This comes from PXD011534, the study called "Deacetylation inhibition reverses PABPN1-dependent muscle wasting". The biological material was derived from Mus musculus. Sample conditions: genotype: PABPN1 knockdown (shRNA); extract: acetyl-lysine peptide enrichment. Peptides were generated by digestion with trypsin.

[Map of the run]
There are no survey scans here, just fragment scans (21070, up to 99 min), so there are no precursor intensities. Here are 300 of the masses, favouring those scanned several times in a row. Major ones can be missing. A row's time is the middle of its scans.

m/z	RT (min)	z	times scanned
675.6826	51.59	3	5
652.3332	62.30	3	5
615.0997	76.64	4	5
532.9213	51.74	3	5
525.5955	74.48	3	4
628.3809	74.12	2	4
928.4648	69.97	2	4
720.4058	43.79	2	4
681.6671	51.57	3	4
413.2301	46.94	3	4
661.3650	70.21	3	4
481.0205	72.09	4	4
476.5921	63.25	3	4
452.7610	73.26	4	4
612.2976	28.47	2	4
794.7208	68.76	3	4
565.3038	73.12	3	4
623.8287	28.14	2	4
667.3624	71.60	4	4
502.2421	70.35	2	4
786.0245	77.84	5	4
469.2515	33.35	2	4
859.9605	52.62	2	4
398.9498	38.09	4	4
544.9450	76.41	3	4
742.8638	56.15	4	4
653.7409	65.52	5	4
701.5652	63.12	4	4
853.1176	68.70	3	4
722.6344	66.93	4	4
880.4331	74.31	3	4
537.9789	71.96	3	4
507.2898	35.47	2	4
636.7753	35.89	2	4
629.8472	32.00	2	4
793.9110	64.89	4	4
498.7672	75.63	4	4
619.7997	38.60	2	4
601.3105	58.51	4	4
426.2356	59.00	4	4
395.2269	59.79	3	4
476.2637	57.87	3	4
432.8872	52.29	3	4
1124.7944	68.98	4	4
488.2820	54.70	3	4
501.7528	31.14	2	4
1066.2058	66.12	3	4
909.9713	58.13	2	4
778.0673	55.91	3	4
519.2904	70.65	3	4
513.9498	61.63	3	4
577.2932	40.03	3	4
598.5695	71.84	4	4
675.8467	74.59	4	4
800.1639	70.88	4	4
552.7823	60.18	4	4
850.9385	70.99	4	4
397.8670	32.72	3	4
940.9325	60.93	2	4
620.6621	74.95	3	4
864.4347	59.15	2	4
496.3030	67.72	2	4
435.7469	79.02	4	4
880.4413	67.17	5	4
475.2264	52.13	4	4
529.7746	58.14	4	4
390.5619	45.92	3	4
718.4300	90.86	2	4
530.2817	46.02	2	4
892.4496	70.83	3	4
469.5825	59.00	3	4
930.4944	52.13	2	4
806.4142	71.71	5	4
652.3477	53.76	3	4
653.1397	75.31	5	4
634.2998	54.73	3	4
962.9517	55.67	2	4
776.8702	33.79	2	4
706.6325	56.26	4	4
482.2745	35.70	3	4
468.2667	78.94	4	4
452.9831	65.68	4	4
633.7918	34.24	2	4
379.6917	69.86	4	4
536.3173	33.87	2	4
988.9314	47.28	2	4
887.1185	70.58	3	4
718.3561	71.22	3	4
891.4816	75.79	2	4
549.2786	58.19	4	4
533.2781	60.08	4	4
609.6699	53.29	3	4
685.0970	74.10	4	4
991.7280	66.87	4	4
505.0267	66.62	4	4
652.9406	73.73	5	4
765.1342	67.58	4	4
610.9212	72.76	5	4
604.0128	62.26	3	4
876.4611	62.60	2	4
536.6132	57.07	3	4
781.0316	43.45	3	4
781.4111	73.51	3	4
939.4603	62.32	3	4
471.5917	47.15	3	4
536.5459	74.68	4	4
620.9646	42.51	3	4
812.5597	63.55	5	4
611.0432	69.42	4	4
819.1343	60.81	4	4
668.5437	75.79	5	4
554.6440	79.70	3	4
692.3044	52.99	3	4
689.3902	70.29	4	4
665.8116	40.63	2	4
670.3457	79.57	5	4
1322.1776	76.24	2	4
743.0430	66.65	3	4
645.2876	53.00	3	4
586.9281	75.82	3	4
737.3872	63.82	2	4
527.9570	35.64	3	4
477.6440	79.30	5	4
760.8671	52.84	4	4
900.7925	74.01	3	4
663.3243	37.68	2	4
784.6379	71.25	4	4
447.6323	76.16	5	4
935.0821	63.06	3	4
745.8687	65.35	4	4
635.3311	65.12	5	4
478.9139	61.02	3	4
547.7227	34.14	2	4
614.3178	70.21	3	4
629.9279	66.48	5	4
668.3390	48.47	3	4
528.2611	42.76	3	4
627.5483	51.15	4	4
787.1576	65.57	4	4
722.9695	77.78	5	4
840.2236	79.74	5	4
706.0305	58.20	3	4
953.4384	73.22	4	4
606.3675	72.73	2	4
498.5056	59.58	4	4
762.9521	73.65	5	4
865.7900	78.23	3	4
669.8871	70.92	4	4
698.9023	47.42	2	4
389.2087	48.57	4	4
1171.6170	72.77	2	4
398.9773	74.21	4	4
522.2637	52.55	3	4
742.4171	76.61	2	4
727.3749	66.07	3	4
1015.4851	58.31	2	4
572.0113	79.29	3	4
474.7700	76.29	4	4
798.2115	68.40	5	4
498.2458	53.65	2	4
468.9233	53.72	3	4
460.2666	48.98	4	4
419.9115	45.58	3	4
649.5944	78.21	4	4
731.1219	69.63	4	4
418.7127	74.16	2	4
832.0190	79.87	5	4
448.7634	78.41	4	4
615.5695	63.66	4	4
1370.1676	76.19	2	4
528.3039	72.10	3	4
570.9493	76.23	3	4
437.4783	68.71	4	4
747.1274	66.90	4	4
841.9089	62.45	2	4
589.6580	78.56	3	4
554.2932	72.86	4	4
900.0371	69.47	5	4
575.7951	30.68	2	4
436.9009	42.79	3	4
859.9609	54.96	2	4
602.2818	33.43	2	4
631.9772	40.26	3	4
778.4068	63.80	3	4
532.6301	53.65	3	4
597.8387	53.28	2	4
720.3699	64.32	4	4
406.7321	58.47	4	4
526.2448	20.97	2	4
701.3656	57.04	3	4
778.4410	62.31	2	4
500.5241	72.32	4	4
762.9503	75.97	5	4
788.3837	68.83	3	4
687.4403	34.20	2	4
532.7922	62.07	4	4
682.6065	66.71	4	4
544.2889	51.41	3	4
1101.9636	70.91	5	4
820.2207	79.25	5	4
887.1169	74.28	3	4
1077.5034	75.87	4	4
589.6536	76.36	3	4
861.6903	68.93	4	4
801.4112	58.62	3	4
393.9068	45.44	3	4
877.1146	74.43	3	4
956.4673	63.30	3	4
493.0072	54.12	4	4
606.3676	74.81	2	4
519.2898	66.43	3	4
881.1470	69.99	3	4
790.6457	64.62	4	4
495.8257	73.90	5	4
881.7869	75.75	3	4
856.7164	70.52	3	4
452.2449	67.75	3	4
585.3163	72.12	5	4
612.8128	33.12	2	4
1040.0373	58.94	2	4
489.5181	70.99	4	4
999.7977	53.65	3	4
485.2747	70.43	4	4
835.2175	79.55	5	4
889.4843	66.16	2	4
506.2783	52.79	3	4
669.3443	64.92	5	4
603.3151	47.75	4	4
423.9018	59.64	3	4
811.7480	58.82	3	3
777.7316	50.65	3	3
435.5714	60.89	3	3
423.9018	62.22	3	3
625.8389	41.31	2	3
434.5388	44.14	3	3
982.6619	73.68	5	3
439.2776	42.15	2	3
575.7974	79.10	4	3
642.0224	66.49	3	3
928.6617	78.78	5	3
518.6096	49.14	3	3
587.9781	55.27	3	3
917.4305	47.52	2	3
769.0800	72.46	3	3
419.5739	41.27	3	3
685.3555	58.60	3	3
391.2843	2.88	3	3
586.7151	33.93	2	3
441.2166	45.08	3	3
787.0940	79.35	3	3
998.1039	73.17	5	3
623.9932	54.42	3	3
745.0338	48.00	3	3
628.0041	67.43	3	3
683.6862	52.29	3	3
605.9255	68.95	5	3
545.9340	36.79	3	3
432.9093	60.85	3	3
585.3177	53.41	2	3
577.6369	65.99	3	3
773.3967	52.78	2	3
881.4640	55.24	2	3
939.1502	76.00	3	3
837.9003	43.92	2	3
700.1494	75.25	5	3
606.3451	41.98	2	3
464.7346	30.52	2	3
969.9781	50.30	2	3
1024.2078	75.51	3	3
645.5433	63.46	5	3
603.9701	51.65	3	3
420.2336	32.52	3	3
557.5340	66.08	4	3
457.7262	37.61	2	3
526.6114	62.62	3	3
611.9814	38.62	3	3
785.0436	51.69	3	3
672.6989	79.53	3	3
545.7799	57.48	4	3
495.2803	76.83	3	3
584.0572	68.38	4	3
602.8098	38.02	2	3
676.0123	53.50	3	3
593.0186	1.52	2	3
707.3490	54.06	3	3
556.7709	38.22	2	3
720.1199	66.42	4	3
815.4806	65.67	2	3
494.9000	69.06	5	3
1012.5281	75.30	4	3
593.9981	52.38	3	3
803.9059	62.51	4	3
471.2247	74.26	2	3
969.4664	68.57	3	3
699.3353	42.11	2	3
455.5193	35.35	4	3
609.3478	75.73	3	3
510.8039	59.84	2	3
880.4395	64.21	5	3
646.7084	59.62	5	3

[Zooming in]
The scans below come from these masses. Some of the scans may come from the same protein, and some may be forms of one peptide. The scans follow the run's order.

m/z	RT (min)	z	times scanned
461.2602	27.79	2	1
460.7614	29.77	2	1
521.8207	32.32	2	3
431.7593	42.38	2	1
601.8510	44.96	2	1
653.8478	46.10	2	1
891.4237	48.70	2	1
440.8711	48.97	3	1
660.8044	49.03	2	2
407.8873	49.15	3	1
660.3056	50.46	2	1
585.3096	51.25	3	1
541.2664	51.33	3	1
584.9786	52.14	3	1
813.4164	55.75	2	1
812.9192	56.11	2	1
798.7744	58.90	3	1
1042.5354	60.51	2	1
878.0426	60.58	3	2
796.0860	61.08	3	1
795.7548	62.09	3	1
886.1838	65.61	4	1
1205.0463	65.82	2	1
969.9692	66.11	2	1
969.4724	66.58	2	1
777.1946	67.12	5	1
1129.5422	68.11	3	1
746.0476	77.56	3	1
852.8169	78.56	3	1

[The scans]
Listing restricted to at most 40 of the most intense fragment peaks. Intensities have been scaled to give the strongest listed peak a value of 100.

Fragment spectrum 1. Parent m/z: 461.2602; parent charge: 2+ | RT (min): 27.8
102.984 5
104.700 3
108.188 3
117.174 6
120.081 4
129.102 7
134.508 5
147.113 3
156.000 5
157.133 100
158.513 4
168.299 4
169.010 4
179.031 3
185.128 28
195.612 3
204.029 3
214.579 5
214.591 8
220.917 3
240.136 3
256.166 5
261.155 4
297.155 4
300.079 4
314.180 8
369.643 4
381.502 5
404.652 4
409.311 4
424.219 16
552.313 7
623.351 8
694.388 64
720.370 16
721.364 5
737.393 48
Top hit: AIAAK[Acetyl]YNK with an M+1 precursor (0.85); else another sequence or form (0.15)
Protein: Aldo-keto reductase family 1 member B1 (Akr1b1, P45376)
What each peak is:
mz,ion
157.133,a2+
185.128,b2+
424.219,y3+
129.102,y1-H2O+
256.166,b3+
261.155,y2+
147.113,y1+

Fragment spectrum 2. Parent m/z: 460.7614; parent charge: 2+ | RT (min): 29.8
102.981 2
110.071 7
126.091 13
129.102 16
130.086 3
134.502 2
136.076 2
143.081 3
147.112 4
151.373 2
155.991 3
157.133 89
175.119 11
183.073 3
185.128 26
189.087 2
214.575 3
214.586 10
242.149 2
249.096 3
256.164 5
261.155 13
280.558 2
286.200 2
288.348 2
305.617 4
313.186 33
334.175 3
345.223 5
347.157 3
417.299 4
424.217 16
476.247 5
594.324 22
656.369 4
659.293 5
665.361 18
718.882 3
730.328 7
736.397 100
Top hit: AIAAK[Acetyl]YNK (0.99)
Protein: Aldo-keto reductase family 1 member B1 (Akr1b1, P45376)
What each peak is:
mz,ion
736.397,y6+
157.133,a2+
313.186,int. AAK[Acetyl]
185.128,b2+
594.324,y4+
665.361,y5+
129.102,y1-H2O+
424.217,y3+
261.155,y2+
126.091,imm K(ac)-NH3
476.247,int. AAK[Acetyl]Y
256.164,b3+
147.112,y1+
143.081,int. AA
334.175,int. K[Acetyl]Y
130.086,y1-NH3+
242.149,int. AK[Acetyl]
136.076,imm Y

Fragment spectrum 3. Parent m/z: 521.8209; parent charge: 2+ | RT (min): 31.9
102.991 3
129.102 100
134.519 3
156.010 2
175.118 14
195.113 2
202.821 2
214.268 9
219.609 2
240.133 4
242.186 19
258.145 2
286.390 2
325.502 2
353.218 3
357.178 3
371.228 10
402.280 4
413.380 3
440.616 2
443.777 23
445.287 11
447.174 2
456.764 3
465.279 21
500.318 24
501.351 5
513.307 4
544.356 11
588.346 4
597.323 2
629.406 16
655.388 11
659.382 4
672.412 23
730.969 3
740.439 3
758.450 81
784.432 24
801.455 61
Top hit: LKEQVVK[Carbamyl]R (0.85); else another sequence or form (0.15)
Protein: Aldo-keto reductase family 1 member B1 (Akr1b1, P45376)
What each peak is:
mz,ion
801.455,y6+
784.432,y6-NH3+
672.412,y5+
465.279,y7++
242.186,b2+
175.118,y1+
544.356,y4+
655.388,y5-NH3+
445.287,y3+
371.228,b3+
513.307,p-NH3++
240.133,int. KE-H2O
456.764,y7-NH3++
353.218,b3-H2O+
357.178,int. EQV
258.145,int. KE

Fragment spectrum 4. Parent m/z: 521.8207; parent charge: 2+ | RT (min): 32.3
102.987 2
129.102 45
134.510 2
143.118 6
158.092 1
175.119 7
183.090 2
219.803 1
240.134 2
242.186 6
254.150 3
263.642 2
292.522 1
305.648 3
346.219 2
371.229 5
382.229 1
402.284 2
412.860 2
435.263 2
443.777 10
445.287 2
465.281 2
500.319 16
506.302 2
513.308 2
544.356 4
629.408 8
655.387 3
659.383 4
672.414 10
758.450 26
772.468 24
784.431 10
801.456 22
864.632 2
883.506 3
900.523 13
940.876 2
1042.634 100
The same precursor as scan 3 and at about the same time. The peaks in common include that scan's b2+, b3+, y1+, y3+, y4+, y5+, y6+ and y7++.
Top hit: LKEQVVK[Carbamyl]R (0.90)
Protein: Aldo-keto reductase family 1 member B1 (Akr1b1, P45376)
What each peak is:
mz,ion
1042.634,p+
801.456,y6+
784.431,y6-NH3+
672.414,y5+
175.119,y1+
242.186,b2+
371.229,b3+
544.356,y4+
655.387,y5-NH3+
513.308,p-NH3++
445.287,y3+
465.281,y7++
346.219,y2+
158.092,y1-NH3+

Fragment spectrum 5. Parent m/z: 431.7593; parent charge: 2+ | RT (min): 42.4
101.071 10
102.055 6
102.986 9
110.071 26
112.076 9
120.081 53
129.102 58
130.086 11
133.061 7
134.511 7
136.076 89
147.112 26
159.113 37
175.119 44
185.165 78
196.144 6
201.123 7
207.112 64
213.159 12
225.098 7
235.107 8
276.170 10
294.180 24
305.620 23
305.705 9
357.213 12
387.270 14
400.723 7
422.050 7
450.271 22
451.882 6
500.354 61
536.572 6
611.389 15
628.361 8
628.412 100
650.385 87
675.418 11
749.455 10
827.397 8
Top hit: no confident match

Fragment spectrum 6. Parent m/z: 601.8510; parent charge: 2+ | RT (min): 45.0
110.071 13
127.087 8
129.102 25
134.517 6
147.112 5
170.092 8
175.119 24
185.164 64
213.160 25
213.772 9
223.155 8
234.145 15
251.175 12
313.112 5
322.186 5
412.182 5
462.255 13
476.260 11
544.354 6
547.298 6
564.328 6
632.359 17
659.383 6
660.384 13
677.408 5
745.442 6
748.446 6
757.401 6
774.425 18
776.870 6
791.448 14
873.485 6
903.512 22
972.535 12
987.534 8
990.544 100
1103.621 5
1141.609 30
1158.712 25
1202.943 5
Top hit: VLSGTLK[Acetyl]LDSK (0.99)
Protein: Ethylmalonyl-CoA decarboxylase (Echdc1, Q9D9V3)
What each peak is:
mz,ion
990.544,y9+
185.164,a2+
129.102,y1-H2O+
213.160,b2+
903.512,y8+
632.359,y5+
234.145,y2+
462.255,y4+
972.535,y9-H2O+
745.442,y6+
1103.621,y10+
147.112,y1+

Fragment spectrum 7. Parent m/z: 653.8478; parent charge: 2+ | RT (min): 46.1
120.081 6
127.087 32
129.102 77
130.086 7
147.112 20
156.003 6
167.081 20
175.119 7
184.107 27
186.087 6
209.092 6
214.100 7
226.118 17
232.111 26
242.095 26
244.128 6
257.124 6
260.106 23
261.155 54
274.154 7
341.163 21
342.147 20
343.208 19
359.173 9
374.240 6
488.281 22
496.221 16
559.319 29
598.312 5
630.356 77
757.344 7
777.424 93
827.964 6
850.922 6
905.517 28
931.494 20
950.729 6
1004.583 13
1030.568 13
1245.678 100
Top hit: QMVK[Acetyl]FAANINK with an M+1 precursor (0.90)
Protein: Aspartate--tRNA ligase, cytoplasmic (Dars1, Q922B2)
What each peak is:
mz,ion
777.424,y7+
630.356,y6+
129.102,y1-H2O+
261.155,y2+
559.319,y5+
242.095,b2-H2O+
232.111,a2+
260.106,b2+
488.281,y4+
341.163,b3-H2O+
147.112,y1+
342.147,b3-NH3+
359.173,b3+
130.086,y1-NH3+
374.240,y3+
257.124,int. AAN
244.128,y2-NH3+
120.081,imm F
186.087,int. AN

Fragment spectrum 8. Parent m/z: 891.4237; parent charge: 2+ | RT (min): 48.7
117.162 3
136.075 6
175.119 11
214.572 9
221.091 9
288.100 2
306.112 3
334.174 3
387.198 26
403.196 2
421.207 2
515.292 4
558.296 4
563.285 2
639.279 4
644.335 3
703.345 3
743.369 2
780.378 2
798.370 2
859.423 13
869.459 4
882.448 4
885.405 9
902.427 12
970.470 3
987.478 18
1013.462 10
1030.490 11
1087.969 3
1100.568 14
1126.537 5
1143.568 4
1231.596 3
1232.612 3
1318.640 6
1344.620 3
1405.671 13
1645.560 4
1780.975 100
Top hit: no reliable match

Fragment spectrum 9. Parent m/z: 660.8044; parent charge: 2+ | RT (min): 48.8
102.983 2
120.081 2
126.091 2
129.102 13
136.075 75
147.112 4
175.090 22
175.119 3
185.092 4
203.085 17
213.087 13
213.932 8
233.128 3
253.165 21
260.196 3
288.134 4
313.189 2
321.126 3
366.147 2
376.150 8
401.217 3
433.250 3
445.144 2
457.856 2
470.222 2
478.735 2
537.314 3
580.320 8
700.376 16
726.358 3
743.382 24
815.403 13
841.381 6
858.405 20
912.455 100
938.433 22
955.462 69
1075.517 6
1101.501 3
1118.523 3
Top hit: AMYPDYFSK[Carbamyl]R (0.90)
Protein: NADH dehydrogenase [ubiquinone] 1 beta subcomplex subunit 9 (Ndufb9, Q9CQJ8)
What each peak is:
mz,ion
136.075,imm Y
955.462,y7+
743.382,y5+
938.433,y7-NH3+
175.090,a2+
858.405,y6+
203.085,b2+
213.087,int. PD
376.150,int. YPD
580.320,y4+
841.381,y6-NH3+
185.092,int. PD-CO
726.358,y5-NH3+
175.119,y1+
1101.501,y8-NH3+
1118.523,y8+
433.250,y3+
120.081,imm F
366.147,b3+

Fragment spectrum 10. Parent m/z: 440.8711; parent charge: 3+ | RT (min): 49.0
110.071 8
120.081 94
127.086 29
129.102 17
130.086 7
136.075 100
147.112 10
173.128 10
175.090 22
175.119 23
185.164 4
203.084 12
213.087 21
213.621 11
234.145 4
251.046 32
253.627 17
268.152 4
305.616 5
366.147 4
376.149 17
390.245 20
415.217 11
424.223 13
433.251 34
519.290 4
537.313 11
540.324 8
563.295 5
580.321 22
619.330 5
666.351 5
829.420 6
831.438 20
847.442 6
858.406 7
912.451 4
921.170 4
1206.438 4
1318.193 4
The same neutral mass as scan 9, at another charge and at about the same time. Recurring here: that scan's b2+, b3+, y1+, y3+, y4+ and y6+.
Top hit: AMYPDYFSK[Carbamyl]R (0.90)
Protein: NADH dehydrogenase [ubiquinone] 1 beta subcomplex subunit 9 (Ndufb9, Q9CQJ8)
What each peak is:
mz,ion
136.075,imm Y
120.081,imm F
433.251,y3+
175.119,y1+
580.321,y4+
175.090,a2+
213.087,int. PD
376.149,int. YPD
203.084,b2+
858.406,y6+
563.295,y4-NH3+
366.147,b3+

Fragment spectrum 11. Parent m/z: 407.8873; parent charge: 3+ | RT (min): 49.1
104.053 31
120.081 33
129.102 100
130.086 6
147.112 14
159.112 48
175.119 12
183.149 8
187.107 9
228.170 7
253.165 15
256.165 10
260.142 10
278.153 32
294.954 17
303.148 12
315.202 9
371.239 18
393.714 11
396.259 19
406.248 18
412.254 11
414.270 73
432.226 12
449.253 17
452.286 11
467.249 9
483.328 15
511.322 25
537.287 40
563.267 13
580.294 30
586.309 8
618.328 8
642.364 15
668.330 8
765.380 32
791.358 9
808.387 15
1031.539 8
Top hit: SVKVPMMK[Carbamyl]MK (0.90)
Protein: Serine (or cysteine) peptidase inhibitor, clade A, member 3K (Serpina3k, A0A0R4J0I1) (or a close relative)
What each peak is:
mz,ion
129.102,y1-H2O+
414.270,b4+
159.112,a2+
278.153,y2+
104.053,imm M
580.294,y4+
511.322,b5+
396.259,b4-H2O+
449.253,y3+
642.364,b6+
483.328,a5+
808.387,y6+
147.112,y1+
563.267,y4-NH3+
303.148,int. MK[Carbamyl]
432.226,y3-NH3+
256.165,b5++
260.142,y2-H2O+
187.107,b2+
315.202,b3+
791.358,y6-NH3+
228.170,int. VK
130.086,y1-NH3+

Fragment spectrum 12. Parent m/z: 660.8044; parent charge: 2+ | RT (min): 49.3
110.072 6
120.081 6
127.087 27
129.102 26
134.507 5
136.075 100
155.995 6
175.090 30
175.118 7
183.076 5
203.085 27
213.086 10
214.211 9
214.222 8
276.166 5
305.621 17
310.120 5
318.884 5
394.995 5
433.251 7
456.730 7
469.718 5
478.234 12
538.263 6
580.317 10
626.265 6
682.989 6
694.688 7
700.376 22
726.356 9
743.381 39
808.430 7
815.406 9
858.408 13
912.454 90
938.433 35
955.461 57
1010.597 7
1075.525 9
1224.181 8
Same precursor as scan 9 and at about the same time. The peaks in common include that scan's b2+, y1+, y3+, y4+, y5+, y6+ and y7+.
Top hit: AMYPDYFSK[Carbamyl]R (0.90)
Protein: NADH dehydrogenase [ubiquinone] 1 beta subcomplex subunit 9 (Ndufb9, Q9CQJ8)
What each peak is:
mz,ion
136.075,imm Y
955.461,y7+
743.381,y5+
938.433,y7-NH3+
175.090,a2+
203.085,b2+
858.408,y6+
478.234,y7++
580.317,y4+
213.086,int. PD
726.356,y5-NH3+
175.118,y1+
433.251,y3+
120.081,imm F
469.718,y7-NH3++

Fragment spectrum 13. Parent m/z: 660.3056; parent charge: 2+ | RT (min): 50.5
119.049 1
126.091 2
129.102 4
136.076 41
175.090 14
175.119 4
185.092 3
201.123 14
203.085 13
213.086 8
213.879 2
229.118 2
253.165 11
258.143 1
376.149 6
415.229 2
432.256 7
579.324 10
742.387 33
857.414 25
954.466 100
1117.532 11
Against scan 10, the neutral mass is about 0.99 Da lighter. Recurring here: scan 10's b2+ and y1+. Moved by the same mass: that scan's y3+ to 432.256, y4+ to 579.324, y6+ to 857.414.
Top hit: AMYPDYFSK[Acetyl]R (0.99)
Protein: NADH dehydrogenase [ubiquinone] 1 beta subcomplex subunit 9 (Ndufb9, Q9CQJ8)
What each peak is:
mz,ion
954.466,y7+
136.076,imm Y
742.387,y5+
857.414,y6+
175.090,a2+
203.085,b2+
1117.532,y8+
579.324,y4+
213.086,int. PD
432.256,y3+
376.149,int. YPD
175.119,y1+
185.092,int. PD-CO
126.091,imm K(ac)-NH3
415.229,y3-NH3+
258.143,int. SK[Acetyl]

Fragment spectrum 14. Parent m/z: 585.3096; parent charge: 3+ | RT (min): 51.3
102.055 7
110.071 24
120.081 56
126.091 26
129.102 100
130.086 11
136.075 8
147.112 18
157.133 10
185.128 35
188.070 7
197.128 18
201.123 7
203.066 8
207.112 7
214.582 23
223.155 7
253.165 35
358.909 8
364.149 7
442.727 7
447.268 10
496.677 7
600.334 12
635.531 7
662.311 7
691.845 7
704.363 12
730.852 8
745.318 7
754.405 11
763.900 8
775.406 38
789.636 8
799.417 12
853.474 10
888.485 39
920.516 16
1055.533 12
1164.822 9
Top hit: IAEYAFK[Acetyl]LAQESGRK with an M+1 precursor (0.85); else another sequence or form (0.15)
Protein: Isocitrate dehydrogenase [NAD] subunit gamma 1, mitochondrial (Idh3g, P70404)
What each peak is:
mz,ion
129.102,y1-H2O+
120.081,imm F
888.485,y8+
775.406,y7+
185.128,b2+
126.091,imm K(ac)-NH3
147.112,y1+
704.363,y6+
130.086,y1-NH3+
157.133,a2+
447.268,y4+
136.075,imm Y
364.149,int. AEY
102.055,imm E

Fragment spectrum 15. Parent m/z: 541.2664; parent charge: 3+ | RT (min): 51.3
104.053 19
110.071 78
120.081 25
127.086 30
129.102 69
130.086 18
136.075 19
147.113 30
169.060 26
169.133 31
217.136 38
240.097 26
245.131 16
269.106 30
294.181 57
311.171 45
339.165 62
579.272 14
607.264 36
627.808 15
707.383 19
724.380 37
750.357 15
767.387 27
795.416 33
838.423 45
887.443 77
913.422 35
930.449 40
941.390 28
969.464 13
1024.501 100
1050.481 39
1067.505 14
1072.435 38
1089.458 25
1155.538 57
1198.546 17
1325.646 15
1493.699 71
Top hit: none found

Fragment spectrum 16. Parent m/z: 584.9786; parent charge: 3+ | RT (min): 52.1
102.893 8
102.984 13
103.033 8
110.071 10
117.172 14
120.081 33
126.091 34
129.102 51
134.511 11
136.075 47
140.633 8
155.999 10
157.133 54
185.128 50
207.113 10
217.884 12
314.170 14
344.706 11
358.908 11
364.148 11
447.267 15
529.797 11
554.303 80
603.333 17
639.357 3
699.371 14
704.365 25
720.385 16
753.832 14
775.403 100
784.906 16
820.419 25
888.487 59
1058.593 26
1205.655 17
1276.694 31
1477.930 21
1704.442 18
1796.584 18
Top hit: IAEYAFK[Acetyl]LAQESGRK (0.99)
Protein: Isocitrate dehydrogenase [NAD] subunit gamma 1, mitochondrial (Idh3g, P70404)
What each peak is:
mz,ion
775.403,y7+
888.487,y8+
157.133,a2+
129.102,y1-H2O+
185.128,b2+
136.075,imm Y
126.091,imm K(ac)-NH3
120.081,imm F
1276.694,y11+
1058.593,y9+
704.365,y6+
820.419,y14++
603.333,y10++
1205.655,y10+
720.385,y12++
784.906,y13++
447.267,y4+
314.170,b3+
529.797,y9++
364.148,int. AEY

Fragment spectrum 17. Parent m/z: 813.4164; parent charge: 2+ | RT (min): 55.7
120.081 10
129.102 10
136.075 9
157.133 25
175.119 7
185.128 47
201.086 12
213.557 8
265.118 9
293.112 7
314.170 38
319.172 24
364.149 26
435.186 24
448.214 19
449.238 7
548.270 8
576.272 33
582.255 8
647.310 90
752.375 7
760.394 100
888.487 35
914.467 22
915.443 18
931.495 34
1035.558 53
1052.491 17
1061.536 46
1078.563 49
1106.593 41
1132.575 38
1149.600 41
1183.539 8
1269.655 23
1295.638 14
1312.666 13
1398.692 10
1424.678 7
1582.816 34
Compared with scan 16, this peptide measures about 127.10 Da lighter. The peaks in common include scan 16's b2+ and b3+. Shifted by that mass: scan 16's y9+ to 931.495 (y8+ here), y10+ to 1078.563 (y9+ here), y11+ to 1149.600 (y10+ here).
Top hit: IAEYAFK[Carbamyl]LAQESGR (0.90)
Protein: Isocitrate dehydrogenase [NAD] subunit gamma 1, mitochondrial (Idh3g, P70404)
What each peak is:
mz,ion
760.394,y7+
647.310,y6+
1078.563,y9+
185.128,b2+
1061.536,y9-NH3+
1149.600,y10+
1132.575,y10-NH3+
314.170,b3+
931.495,y8+
576.272,y5+
364.149,int. AEY
157.133,a2+
319.172,y3+
435.186,int. AEYA
914.467,y8-NH3+
448.214,y4+
1295.638,y11-NH3+
1312.666,y11+
201.086,int. AE
120.081,imm F
265.118,int. EY-CO
136.075,imm Y
548.270,b5+
1424.678,y12-NH3+
293.112,int. EY
175.119,y1+

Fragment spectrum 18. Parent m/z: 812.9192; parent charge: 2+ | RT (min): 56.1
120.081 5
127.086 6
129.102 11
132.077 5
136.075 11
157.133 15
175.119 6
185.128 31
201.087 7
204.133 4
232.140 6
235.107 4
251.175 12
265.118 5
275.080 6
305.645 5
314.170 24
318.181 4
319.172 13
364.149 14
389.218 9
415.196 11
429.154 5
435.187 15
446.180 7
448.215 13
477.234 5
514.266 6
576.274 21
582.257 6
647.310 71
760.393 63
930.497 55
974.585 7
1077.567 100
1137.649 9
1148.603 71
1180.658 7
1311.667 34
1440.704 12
Against scan 16, this peptide measures about 128.09 Da lighter. The peaks in common include scan 16's b2+ and b3+. Shifted by that mass: that scan's y4+ to 319.172 (y3+ here), y6+ to 576.274 (y5+ here), y7+ to 647.310 (y6+ here), y8+ to 760.393 (y7+ here), y9+ to 930.497 (y8+ here).
Top hit: IAEYAFK[Acetyl]LAQESGR (0.99)
Protein: Isocitrate dehydrogenase [NAD] subunit gamma 1, mitochondrial (Idh3g, P70404)
What each peak is:
mz,ion
1077.567,y9+
1148.603,y10+
647.310,y6+
760.393,y7+
930.497,y8+
1311.667,y11+
185.128,b2+
314.170,b3+
576.274,y5+
157.133,a2+
435.187,int. AEYA
364.149,int. AEY
448.215,y4+
319.172,y3+
1440.704,y12+
136.075,imm Y
389.218,int. AFK[Acetyl]
201.087,int. AE
232.140,y2+
175.119,y1+
120.081,imm F
477.234,b4+
318.181,int. FK[Acetyl]
235.107,int. YA

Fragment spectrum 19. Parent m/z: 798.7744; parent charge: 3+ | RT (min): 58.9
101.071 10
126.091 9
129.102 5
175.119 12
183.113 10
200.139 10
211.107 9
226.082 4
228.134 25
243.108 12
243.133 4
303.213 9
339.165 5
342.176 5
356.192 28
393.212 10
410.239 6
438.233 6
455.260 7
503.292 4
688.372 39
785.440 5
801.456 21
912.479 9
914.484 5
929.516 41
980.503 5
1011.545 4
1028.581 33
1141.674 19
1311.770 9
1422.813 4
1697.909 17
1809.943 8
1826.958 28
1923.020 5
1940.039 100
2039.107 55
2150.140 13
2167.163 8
Top hit: LNQVLEEEQK[Acetyl]LVQLGQAEKR (0.90)
Protein: Ubiquinone biosynthesis protein COQ9, mitochondrial (Coq9, Q8K1Z0)
What each peak is:
mz,ion
1940.039,y16+
2039.107,y17+
929.516,y8+
688.372,y6+
1028.581,y9+
1826.958,y15+
356.192,b3+
228.134,b2+
801.456,y7+
1141.674,y10+
1697.909,y14+
2150.140,y18-NH3+
243.108,int. NQ
175.119,y1+
101.071,imm Q
200.139,a2+
303.213,y2+
912.479,y8-NH3+
126.091,imm K(ac)-NH3
1311.770,y11+
211.107,b2-NH3+
1809.943,y15-NH3+
2167.163,y18+
455.260,b4+
438.233,b4-NH3+
342.176,int. NQV
339.165,b3-NH3+
1923.020,y16-NH3+
503.292,y4+
243.133,int. LE
1422.813,y12-NH3+

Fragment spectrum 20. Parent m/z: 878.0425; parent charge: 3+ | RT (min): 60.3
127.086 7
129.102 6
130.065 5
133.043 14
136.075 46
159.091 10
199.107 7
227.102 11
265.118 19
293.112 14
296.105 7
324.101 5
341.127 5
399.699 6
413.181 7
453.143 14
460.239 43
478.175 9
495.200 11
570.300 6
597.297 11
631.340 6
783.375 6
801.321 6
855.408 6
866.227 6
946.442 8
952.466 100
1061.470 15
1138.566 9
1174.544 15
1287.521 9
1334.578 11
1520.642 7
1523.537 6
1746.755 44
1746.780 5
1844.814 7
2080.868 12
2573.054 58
Top hit: YEC[Carbamidomethyl]YK[Acetyl]VPEWC[Carbamidomethyl]LDYWHPSEK with an M+1 precursor (0.99)
Protein: NADH dehydrogenase [ubiquinone] 1 beta subcomplex subunit 9 (Ndufb9, Q9CQJ8)
What each peak is:
mz,ion
136.075,imm Y
1746.755,y13+
460.239,y4+
265.118,a2+
1174.544,y9+
1061.470,y8+
133.043,imm C(cam)
293.112,b2+
453.143,b3+
597.297,y5+
227.102,int. PE
1334.578,y10+
159.091,imm W
946.442,y7+
296.105,int. C[Carbamidomethyl]Y-CO
199.107,int. PE-CO
413.181,int. PEW
783.375,y6+
129.102,y1-H2O+
801.321,int. PEWC[Carbamidomethyl]LD
324.101,int. C[Carbamidomethyl]Y

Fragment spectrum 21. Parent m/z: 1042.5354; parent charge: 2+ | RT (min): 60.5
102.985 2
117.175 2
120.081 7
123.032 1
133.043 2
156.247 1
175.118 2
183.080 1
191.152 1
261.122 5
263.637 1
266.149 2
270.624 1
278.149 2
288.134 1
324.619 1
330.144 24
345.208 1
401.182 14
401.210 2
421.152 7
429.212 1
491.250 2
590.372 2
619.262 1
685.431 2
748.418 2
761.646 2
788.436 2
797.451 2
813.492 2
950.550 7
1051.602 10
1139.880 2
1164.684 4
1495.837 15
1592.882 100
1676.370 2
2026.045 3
Top hit: [Acetyl]-AFC[Carbamidomethyl]APPAYLTHQQK[Acetyl]VLR (0.99)
Protein: NADH dehydrogenase [ubiquinone] 1 beta subcomplex subunit 9 (Ndufb9, Q9CQJ8)
What each peak is:
mz,ion
1592.882,y13+
1495.837,y12+
1051.602,y8+
421.152,b3+
120.081,imm F
950.550,y7+
261.122,b2+
1164.684,y9+
748.418,y12++
788.436,y13-NH3++
685.431,y5+
266.149,int. APP
175.118,y1+
813.492,y6+
133.043,imm C(cam)
429.212,int. PPAY

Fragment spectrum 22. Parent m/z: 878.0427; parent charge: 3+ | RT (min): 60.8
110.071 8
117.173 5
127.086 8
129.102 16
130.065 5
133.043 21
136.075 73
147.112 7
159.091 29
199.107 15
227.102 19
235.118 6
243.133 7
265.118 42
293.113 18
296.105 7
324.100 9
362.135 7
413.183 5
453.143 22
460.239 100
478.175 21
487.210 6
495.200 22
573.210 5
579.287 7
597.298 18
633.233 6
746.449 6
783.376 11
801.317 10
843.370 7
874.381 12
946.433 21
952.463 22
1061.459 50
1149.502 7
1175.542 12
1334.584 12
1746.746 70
Top hit: YEC[Carbamidomethyl]YK[Acetyl]VPEWC[Carbamidomethyl]LDYWHPSEK with an M+1 precursor (0.99)
Protein: NADH dehydrogenase [ubiquinone] 1 beta subcomplex subunit 9 (Ndufb9, Q9CQJ8)
What each peak is:
mz,ion
460.239,y4+
136.075,imm Y
1746.746,y13+
1061.459,y8+
265.118,a2+
159.091,imm W
453.143,b3+
946.433,y7+
133.043,imm C(cam)
227.102,int. PE
597.298,y5+
293.113,b2+
129.102,y1-H2O+
199.107,int. PE-CO
1334.584,y10+
783.376,y6+
801.317,int. PEWC[Carbamidomethyl]LD
324.100,int. C[Carbamidomethyl]Y
110.071,imm H
296.105,int. C[Carbamidomethyl]Y-CO
579.287,y5-H2O+
147.112,y1+
235.118,int. HP
487.210,int. YWH
413.183,int. PEW
573.210,int. PEWC[Carbamidomethyl]

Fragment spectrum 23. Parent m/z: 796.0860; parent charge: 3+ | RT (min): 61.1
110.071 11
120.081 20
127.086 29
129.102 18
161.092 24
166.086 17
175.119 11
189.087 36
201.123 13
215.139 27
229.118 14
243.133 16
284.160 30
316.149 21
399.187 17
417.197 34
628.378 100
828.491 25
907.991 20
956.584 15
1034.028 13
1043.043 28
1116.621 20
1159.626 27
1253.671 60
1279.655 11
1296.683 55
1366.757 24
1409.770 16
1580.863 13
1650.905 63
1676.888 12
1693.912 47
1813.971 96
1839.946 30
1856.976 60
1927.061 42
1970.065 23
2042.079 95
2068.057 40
Top hit: TSLDLYANVIHC[Carbamidomethyl]K[Carbamyl]SLPGVVTR (0.25); else another sequence or form (0.75)
Protein: Isocitrate dehydrogenase [NAD] subunit gamma 1, mitochondrial (Idh3g, P70404), if the peptide is right
What each peak is:
mz,ion
628.378,y6+
1856.976,y16+
1296.683,y11+
1693.912,y15+
2068.057,y18-NH3+
189.087,b2+
417.197,b4+
1839.946,y16-NH3+
284.160,b3-H2O+
1043.043,y18++
1159.626,y10+
828.491,y8+
161.092,a2+
1970.065,y17+
316.149,int. SLD
399.187,b4-H2O+
1409.770,y12+
229.118,int. LD
201.123,int. SL
1676.888,y15-NH3+
1279.655,y11-NH3+
110.071,imm H
175.119,y1+

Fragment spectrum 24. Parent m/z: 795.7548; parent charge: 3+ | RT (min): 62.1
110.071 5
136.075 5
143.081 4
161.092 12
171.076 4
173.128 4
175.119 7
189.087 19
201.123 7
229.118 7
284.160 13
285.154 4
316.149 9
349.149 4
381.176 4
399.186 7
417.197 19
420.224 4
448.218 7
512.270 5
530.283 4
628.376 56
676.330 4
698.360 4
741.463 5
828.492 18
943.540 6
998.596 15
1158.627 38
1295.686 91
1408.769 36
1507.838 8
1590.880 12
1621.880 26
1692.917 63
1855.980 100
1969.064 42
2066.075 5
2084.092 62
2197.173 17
Top hit: TSLDLYANVIHC[Carbamidomethyl]K[Acetyl]SLPGVVTR (0.99)
Protein: Isocitrate dehydrogenase [NAD] subunit gamma 1, mitochondrial (Idh3g, P70404)
What each peak is:
mz,ion
1855.980,y16+
1295.686,y11+
1692.917,y15+
2084.092,y18+
628.376,y6+
1969.064,y17+
1158.627,y10+
1408.769,y12+
1621.880,y14+
417.197,b4+
189.087,b2+
828.492,y8+
2197.173,y19+
998.596,y9+
284.160,b3-H2O+
161.092,a2+
316.149,int. SLD
1507.838,y13+
201.123,int. SL
448.218,int. YANV
229.118,int. LD
399.186,b4-H2O+
175.119,y1+
741.463,y7+
110.071,imm H
136.075,imm Y
2066.075,y18-H2O+
512.270,b5-H2O+
285.154,int. ANV
171.076,b2-H2O+
349.149,int. YAN
530.283,b5+
173.128,int. SL-CO

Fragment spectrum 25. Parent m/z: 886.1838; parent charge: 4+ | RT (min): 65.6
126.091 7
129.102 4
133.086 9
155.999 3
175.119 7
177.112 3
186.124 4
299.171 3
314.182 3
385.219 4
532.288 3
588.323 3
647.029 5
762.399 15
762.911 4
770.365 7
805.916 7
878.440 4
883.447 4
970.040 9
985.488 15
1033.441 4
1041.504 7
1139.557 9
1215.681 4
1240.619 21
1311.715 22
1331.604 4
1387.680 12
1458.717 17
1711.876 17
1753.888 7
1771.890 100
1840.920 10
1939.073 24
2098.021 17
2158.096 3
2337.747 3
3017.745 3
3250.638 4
Top hit: MESWDREVK[Acetyl]QLQEETSPDGIMTEALPPARR (0.90)
Protein: NADH dehydrogenase [ubiquinone] 1 beta subcomplex subunit 9 (Ndufb9, Q9CQJ8)
What each peak is:
mz,ion
1311.715,y12+
2098.021,y19+
1711.876,y16+
985.488,y18++
762.399,y14++
1840.920,y17+
175.119,y1+
805.916,y15++
126.091,imm K(ac)-NH3
1033.441,b8+
385.219,int. REV
1331.604,b10+

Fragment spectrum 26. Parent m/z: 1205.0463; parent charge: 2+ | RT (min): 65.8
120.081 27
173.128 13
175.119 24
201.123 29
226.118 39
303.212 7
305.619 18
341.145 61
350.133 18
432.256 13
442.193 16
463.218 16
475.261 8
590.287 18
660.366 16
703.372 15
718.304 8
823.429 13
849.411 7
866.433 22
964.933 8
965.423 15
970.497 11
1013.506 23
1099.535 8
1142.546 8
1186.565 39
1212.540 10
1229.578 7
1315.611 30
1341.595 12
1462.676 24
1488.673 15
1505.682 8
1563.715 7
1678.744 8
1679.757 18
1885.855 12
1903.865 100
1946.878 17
Top hit: no reliable match

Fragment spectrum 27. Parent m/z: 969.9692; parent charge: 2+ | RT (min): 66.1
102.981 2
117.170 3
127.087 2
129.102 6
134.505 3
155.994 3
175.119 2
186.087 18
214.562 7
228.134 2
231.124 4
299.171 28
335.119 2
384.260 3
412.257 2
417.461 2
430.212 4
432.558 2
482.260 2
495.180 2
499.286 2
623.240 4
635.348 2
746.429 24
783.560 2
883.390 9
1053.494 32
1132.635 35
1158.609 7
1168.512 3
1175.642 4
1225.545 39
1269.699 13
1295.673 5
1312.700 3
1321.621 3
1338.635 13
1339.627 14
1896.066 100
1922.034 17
Top hit: ANIMK[Acetyl]LGDGLFLQC[Carbamidomethyl]C[Carbamidomethyl]R with an M+1 precursor (0.99)
Protein: Isocitrate dehydrogenase [NAD] subunit gamma 1, mitochondrial (Idh3g, P70404)
What each peak is:
mz,ion
1225.545,y10+
1053.494,y8+
299.171,b3+
186.087,b2+
1339.627,y11+ isotope
1338.635,y11+
883.390,y6+
623.240,y4+
430.212,b4+
1168.512,y9+
495.180,y3+
175.119,y1+

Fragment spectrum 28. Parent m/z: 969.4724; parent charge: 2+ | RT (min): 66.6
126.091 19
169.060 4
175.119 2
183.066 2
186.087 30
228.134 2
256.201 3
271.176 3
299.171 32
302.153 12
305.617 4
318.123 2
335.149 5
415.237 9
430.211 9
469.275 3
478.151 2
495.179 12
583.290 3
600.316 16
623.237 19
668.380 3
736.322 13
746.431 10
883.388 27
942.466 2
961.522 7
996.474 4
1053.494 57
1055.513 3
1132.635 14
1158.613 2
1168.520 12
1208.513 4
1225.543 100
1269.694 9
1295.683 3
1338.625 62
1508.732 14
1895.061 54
Top hit: ANIMK[Acetyl]LGDGLFLQC[Carbamidomethyl]C[Carbamidomethyl]R (0.99)
Protein: Isocitrate dehydrogenase [NAD] subunit gamma 1, mitochondrial (Idh3g, P70404)
What each peak is:
mz,ion
1225.543,y10+
1338.625,y11+
1053.494,y8+
299.171,b3+
186.087,b2+
883.388,y6+
623.237,y4+
126.091,imm K(ac)-NH3
600.316,b5+
1508.732,y12+
736.322,y5+
302.153,int. MK[Acetyl]
495.179,y3+
1168.520,y9+
430.211,b4+
415.237,int. IMK[Acetyl]
335.149,y2+
169.060,b2-NH3+
1208.513,y10-NH3+
996.474,y7+
583.290,b5-NH3+
271.176,a3+
175.119,y1+
228.134,int. NI
478.151,y3-NH3+
942.466,b9+
318.123,y2-NH3+

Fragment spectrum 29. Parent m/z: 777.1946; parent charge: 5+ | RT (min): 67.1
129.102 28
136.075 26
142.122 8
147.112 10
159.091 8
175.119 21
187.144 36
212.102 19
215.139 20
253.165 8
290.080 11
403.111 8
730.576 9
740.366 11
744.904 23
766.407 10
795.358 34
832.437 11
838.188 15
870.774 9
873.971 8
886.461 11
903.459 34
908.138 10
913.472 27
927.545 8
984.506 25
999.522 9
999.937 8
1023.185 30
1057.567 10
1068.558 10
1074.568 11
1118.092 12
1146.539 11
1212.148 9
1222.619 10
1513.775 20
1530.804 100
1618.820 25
Top hit: not identified

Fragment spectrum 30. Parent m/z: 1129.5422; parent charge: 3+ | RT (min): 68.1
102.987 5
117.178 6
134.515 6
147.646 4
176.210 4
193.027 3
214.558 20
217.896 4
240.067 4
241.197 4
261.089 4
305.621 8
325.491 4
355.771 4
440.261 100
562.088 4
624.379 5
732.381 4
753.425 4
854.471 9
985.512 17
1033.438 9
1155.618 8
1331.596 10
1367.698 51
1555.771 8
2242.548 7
Top hit: MESWDREVK[Acetyl]QLQEETSPDGIMTEALPPAR with an M+1 precursor (0.90)
Protein: NADH dehydrogenase [ubiquinone] 1 beta subcomplex subunit 9 (Ndufb9, Q9CQJ8)
What each peak is:
mz,ion
440.261,y4+
1367.698,y13+
985.512,y9+
1331.596,b10+
854.471,y8+
1033.438,b8+
1155.618,y11+
1555.771,y15+
624.379,y6+
753.425,y7+
261.089,b2+

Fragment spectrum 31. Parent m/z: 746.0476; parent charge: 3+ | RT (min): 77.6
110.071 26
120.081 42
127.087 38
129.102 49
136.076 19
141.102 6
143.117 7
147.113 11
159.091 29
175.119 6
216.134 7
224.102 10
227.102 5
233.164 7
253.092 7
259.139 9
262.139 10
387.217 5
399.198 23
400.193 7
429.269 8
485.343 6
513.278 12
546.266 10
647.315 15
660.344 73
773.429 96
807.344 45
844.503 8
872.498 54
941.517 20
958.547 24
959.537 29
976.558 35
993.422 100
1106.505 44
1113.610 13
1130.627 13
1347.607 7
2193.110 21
Top hit: RQDLFIVSK[Acetyl]LWC[Carbamidomethyl]TFHDK with an M+1 precursor (0.99)
Protein: Aldo-keto reductase family 1 member B1 (Akr1b1, P45376)
What each peak is:
mz,ion
993.422,y7+
773.429,b6+
660.344,b5+
872.498,b7+
129.102,y1-H2O+
807.344,y6+
1106.505,y8+
120.081,imm F
959.537,b8+
159.091,imm W
110.071,imm H
399.198,y3+
941.517,b8-H2O+
647.315,y5+
513.278,b4+
147.113,y1+
546.266,y4+
262.139,y2+
844.503,a7+
253.092,int. HD
143.117,imm K(ac)
400.193,b3+
387.217,b6++

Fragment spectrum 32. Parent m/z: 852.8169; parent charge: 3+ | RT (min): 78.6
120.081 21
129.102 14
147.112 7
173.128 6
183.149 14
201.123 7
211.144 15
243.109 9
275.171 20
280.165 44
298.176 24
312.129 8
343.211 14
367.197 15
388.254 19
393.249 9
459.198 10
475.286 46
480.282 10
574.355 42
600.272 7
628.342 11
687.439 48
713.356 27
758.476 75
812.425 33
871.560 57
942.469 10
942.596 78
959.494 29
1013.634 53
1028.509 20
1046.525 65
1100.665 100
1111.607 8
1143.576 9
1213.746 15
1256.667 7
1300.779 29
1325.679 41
Top hit: NQDKNIVFSPLSISAALALVSLGAK (0.99)
Protein: Serine (or cysteine) peptidase inhibitor, clade A, member 3K (Serpina3k, A0A0R4J0I1)
What each peak is:
mz,ion
1100.665,y12+
942.596,y10+
758.476,y8+
1046.525,b9+
871.560,y9+
1013.634,y11+
687.439,y7+
475.286,y5+
280.165,int. SPL-H2O
574.355,y6+
1325.679,b12-H2O+
812.425,b7+
1300.779,y14+
959.494,b8+
713.356,b6+
298.176,int. SPL
120.081,imm F
275.171,y3+
1028.509,b9-H2O+
388.254,y4+
1213.746,y13+
211.144,int. PL
183.149,int. PL-CO
129.102,y1-H2O+
942.469,b8-NH3+
1143.576,b10+
243.109,b2+
147.112,y1+
600.272,b5+
201.123,y2-NH3+
1256.667,b11+

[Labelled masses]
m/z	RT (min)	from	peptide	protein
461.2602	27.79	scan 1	AIAAK[Acetyl]YNK with an M+1 precursor	Akr1b1
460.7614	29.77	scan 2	AIAAK[Acetyl]YNK	Akr1b1
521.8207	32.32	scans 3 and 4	LKEQVVK[Carbamyl]R	Akr1b1
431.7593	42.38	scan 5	unknown	-
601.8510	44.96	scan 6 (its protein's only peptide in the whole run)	VLSGTLK[Acetyl]LDSK	Echdc1 (rests on one peptide)
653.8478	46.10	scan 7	QMVK[Acetyl]FAANINK with an M+1 precursor	Dars1
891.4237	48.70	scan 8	unknown	-
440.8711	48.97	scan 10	AMYPDYFSK[Carbamyl]R	Ndufb9
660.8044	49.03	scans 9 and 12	AMYPDYFSK[Carbamyl]R	Ndufb9
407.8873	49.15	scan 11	SVKVPMMK[Carbamyl]MK	Serpina3k (or a close relative)
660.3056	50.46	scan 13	AMYPDYFSK[Acetyl]R	Ndufb9
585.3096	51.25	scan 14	IAEYAFK[Acetyl]LAQESGRK with an M+1 precursor	Idh3g
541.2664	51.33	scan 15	unknown	-
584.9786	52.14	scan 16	IAEYAFK[Acetyl]LAQESGRK	Idh3g
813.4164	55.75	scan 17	IAEYAFK[Carbamyl]LAQESGR	Idh3g
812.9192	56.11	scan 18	IAEYAFK[Acetyl]LAQESGR	Idh3g
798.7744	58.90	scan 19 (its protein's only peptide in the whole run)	LNQVLEEEQK[Acetyl]LVQLGQAEKR	Coq9 (rests on one peptide)
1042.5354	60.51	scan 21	[Acetyl]-AFC[Carbamidomethyl]APPAYLTHQQK[Acetyl]VLR	Ndufb9
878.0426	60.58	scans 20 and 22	YEC[Carbamidomethyl]YK[Acetyl]VPEWC[Carbamidomethyl]LDYWHPSEK with an M+1 precursor	Ndufb9
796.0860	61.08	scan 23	TSLDLYANVIHC[Carbamidomethyl]K[Carbamyl]SLPGVVTR (only a guess)	Idh3g, if the peptide is right
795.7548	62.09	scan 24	TSLDLYANVIHC[Carbamidomethyl]K[Acetyl]SLPGVVTR	Idh3g
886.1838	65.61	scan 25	MESWDREVK[Acetyl]QLQEETSPDGIMTEALPPARR	Ndufb9
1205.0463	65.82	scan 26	unknown	-
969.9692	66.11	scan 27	ANIMK[Acetyl]LGDGLFLQC[Carbamidomethyl]C[Carbamidomethyl]R with an M+1 precursor	Idh3g
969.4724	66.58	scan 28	ANIMK[Acetyl]LGDGLFLQC[Carbamidomethyl]C[Carbamidomethyl]R	Idh3g
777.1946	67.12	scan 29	unknown	-
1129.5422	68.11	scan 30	MESWDREVK[Acetyl]QLQEETSPDGIMTEALPPAR with an M+1 precursor	Ndufb9
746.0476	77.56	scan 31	RQDLFIVSK[Acetyl]LWC[Carbamidomethyl]TFHDK with an M+1 precursor	Akr1b1
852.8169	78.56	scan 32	NQDKNIVFSPLSISAALALVSLGAK	Serpina3k

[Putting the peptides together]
- Scans 1, 2, 3, 4 and 31: 3 peptides of Aldo-keto reductase family 1 member B1 (Akr1b1, P45376). These scans cover residues 63-86 and 236-243 of its 316 residues.
- Scans 9, 10, 12, 13, 20, 21, 22, 25 and 30: 5 peptides of NADH dehydrogenase [ubiquinone] 1 beta subcomplex subunit 9 (Ndufb9, Q9CQJ8). These scans cover residues 2-18, 94-122 and 130-159 of its 179 residues.
- Scans 11 and 32: 2 peptides of Serine (or cysteine) peptidase inhibitor, clade A, member 3K (Serpina3k, A0A0R4J0I1). These scans cover residues 67-91 and 237-246 of its 418 residues. 1 of the peptides could also come from a close relative.
- Scans 14, 16, 17, 18, 24, 27 and 28: 4 peptides of Isocitrate dehydrogenase [NAD] subunit gamma 1, mitochondrial (Idh3g, P70404). These scans cover residues 137-157, 200-214 and 222-237 of its 393 residues. Scan 23 may belong here too.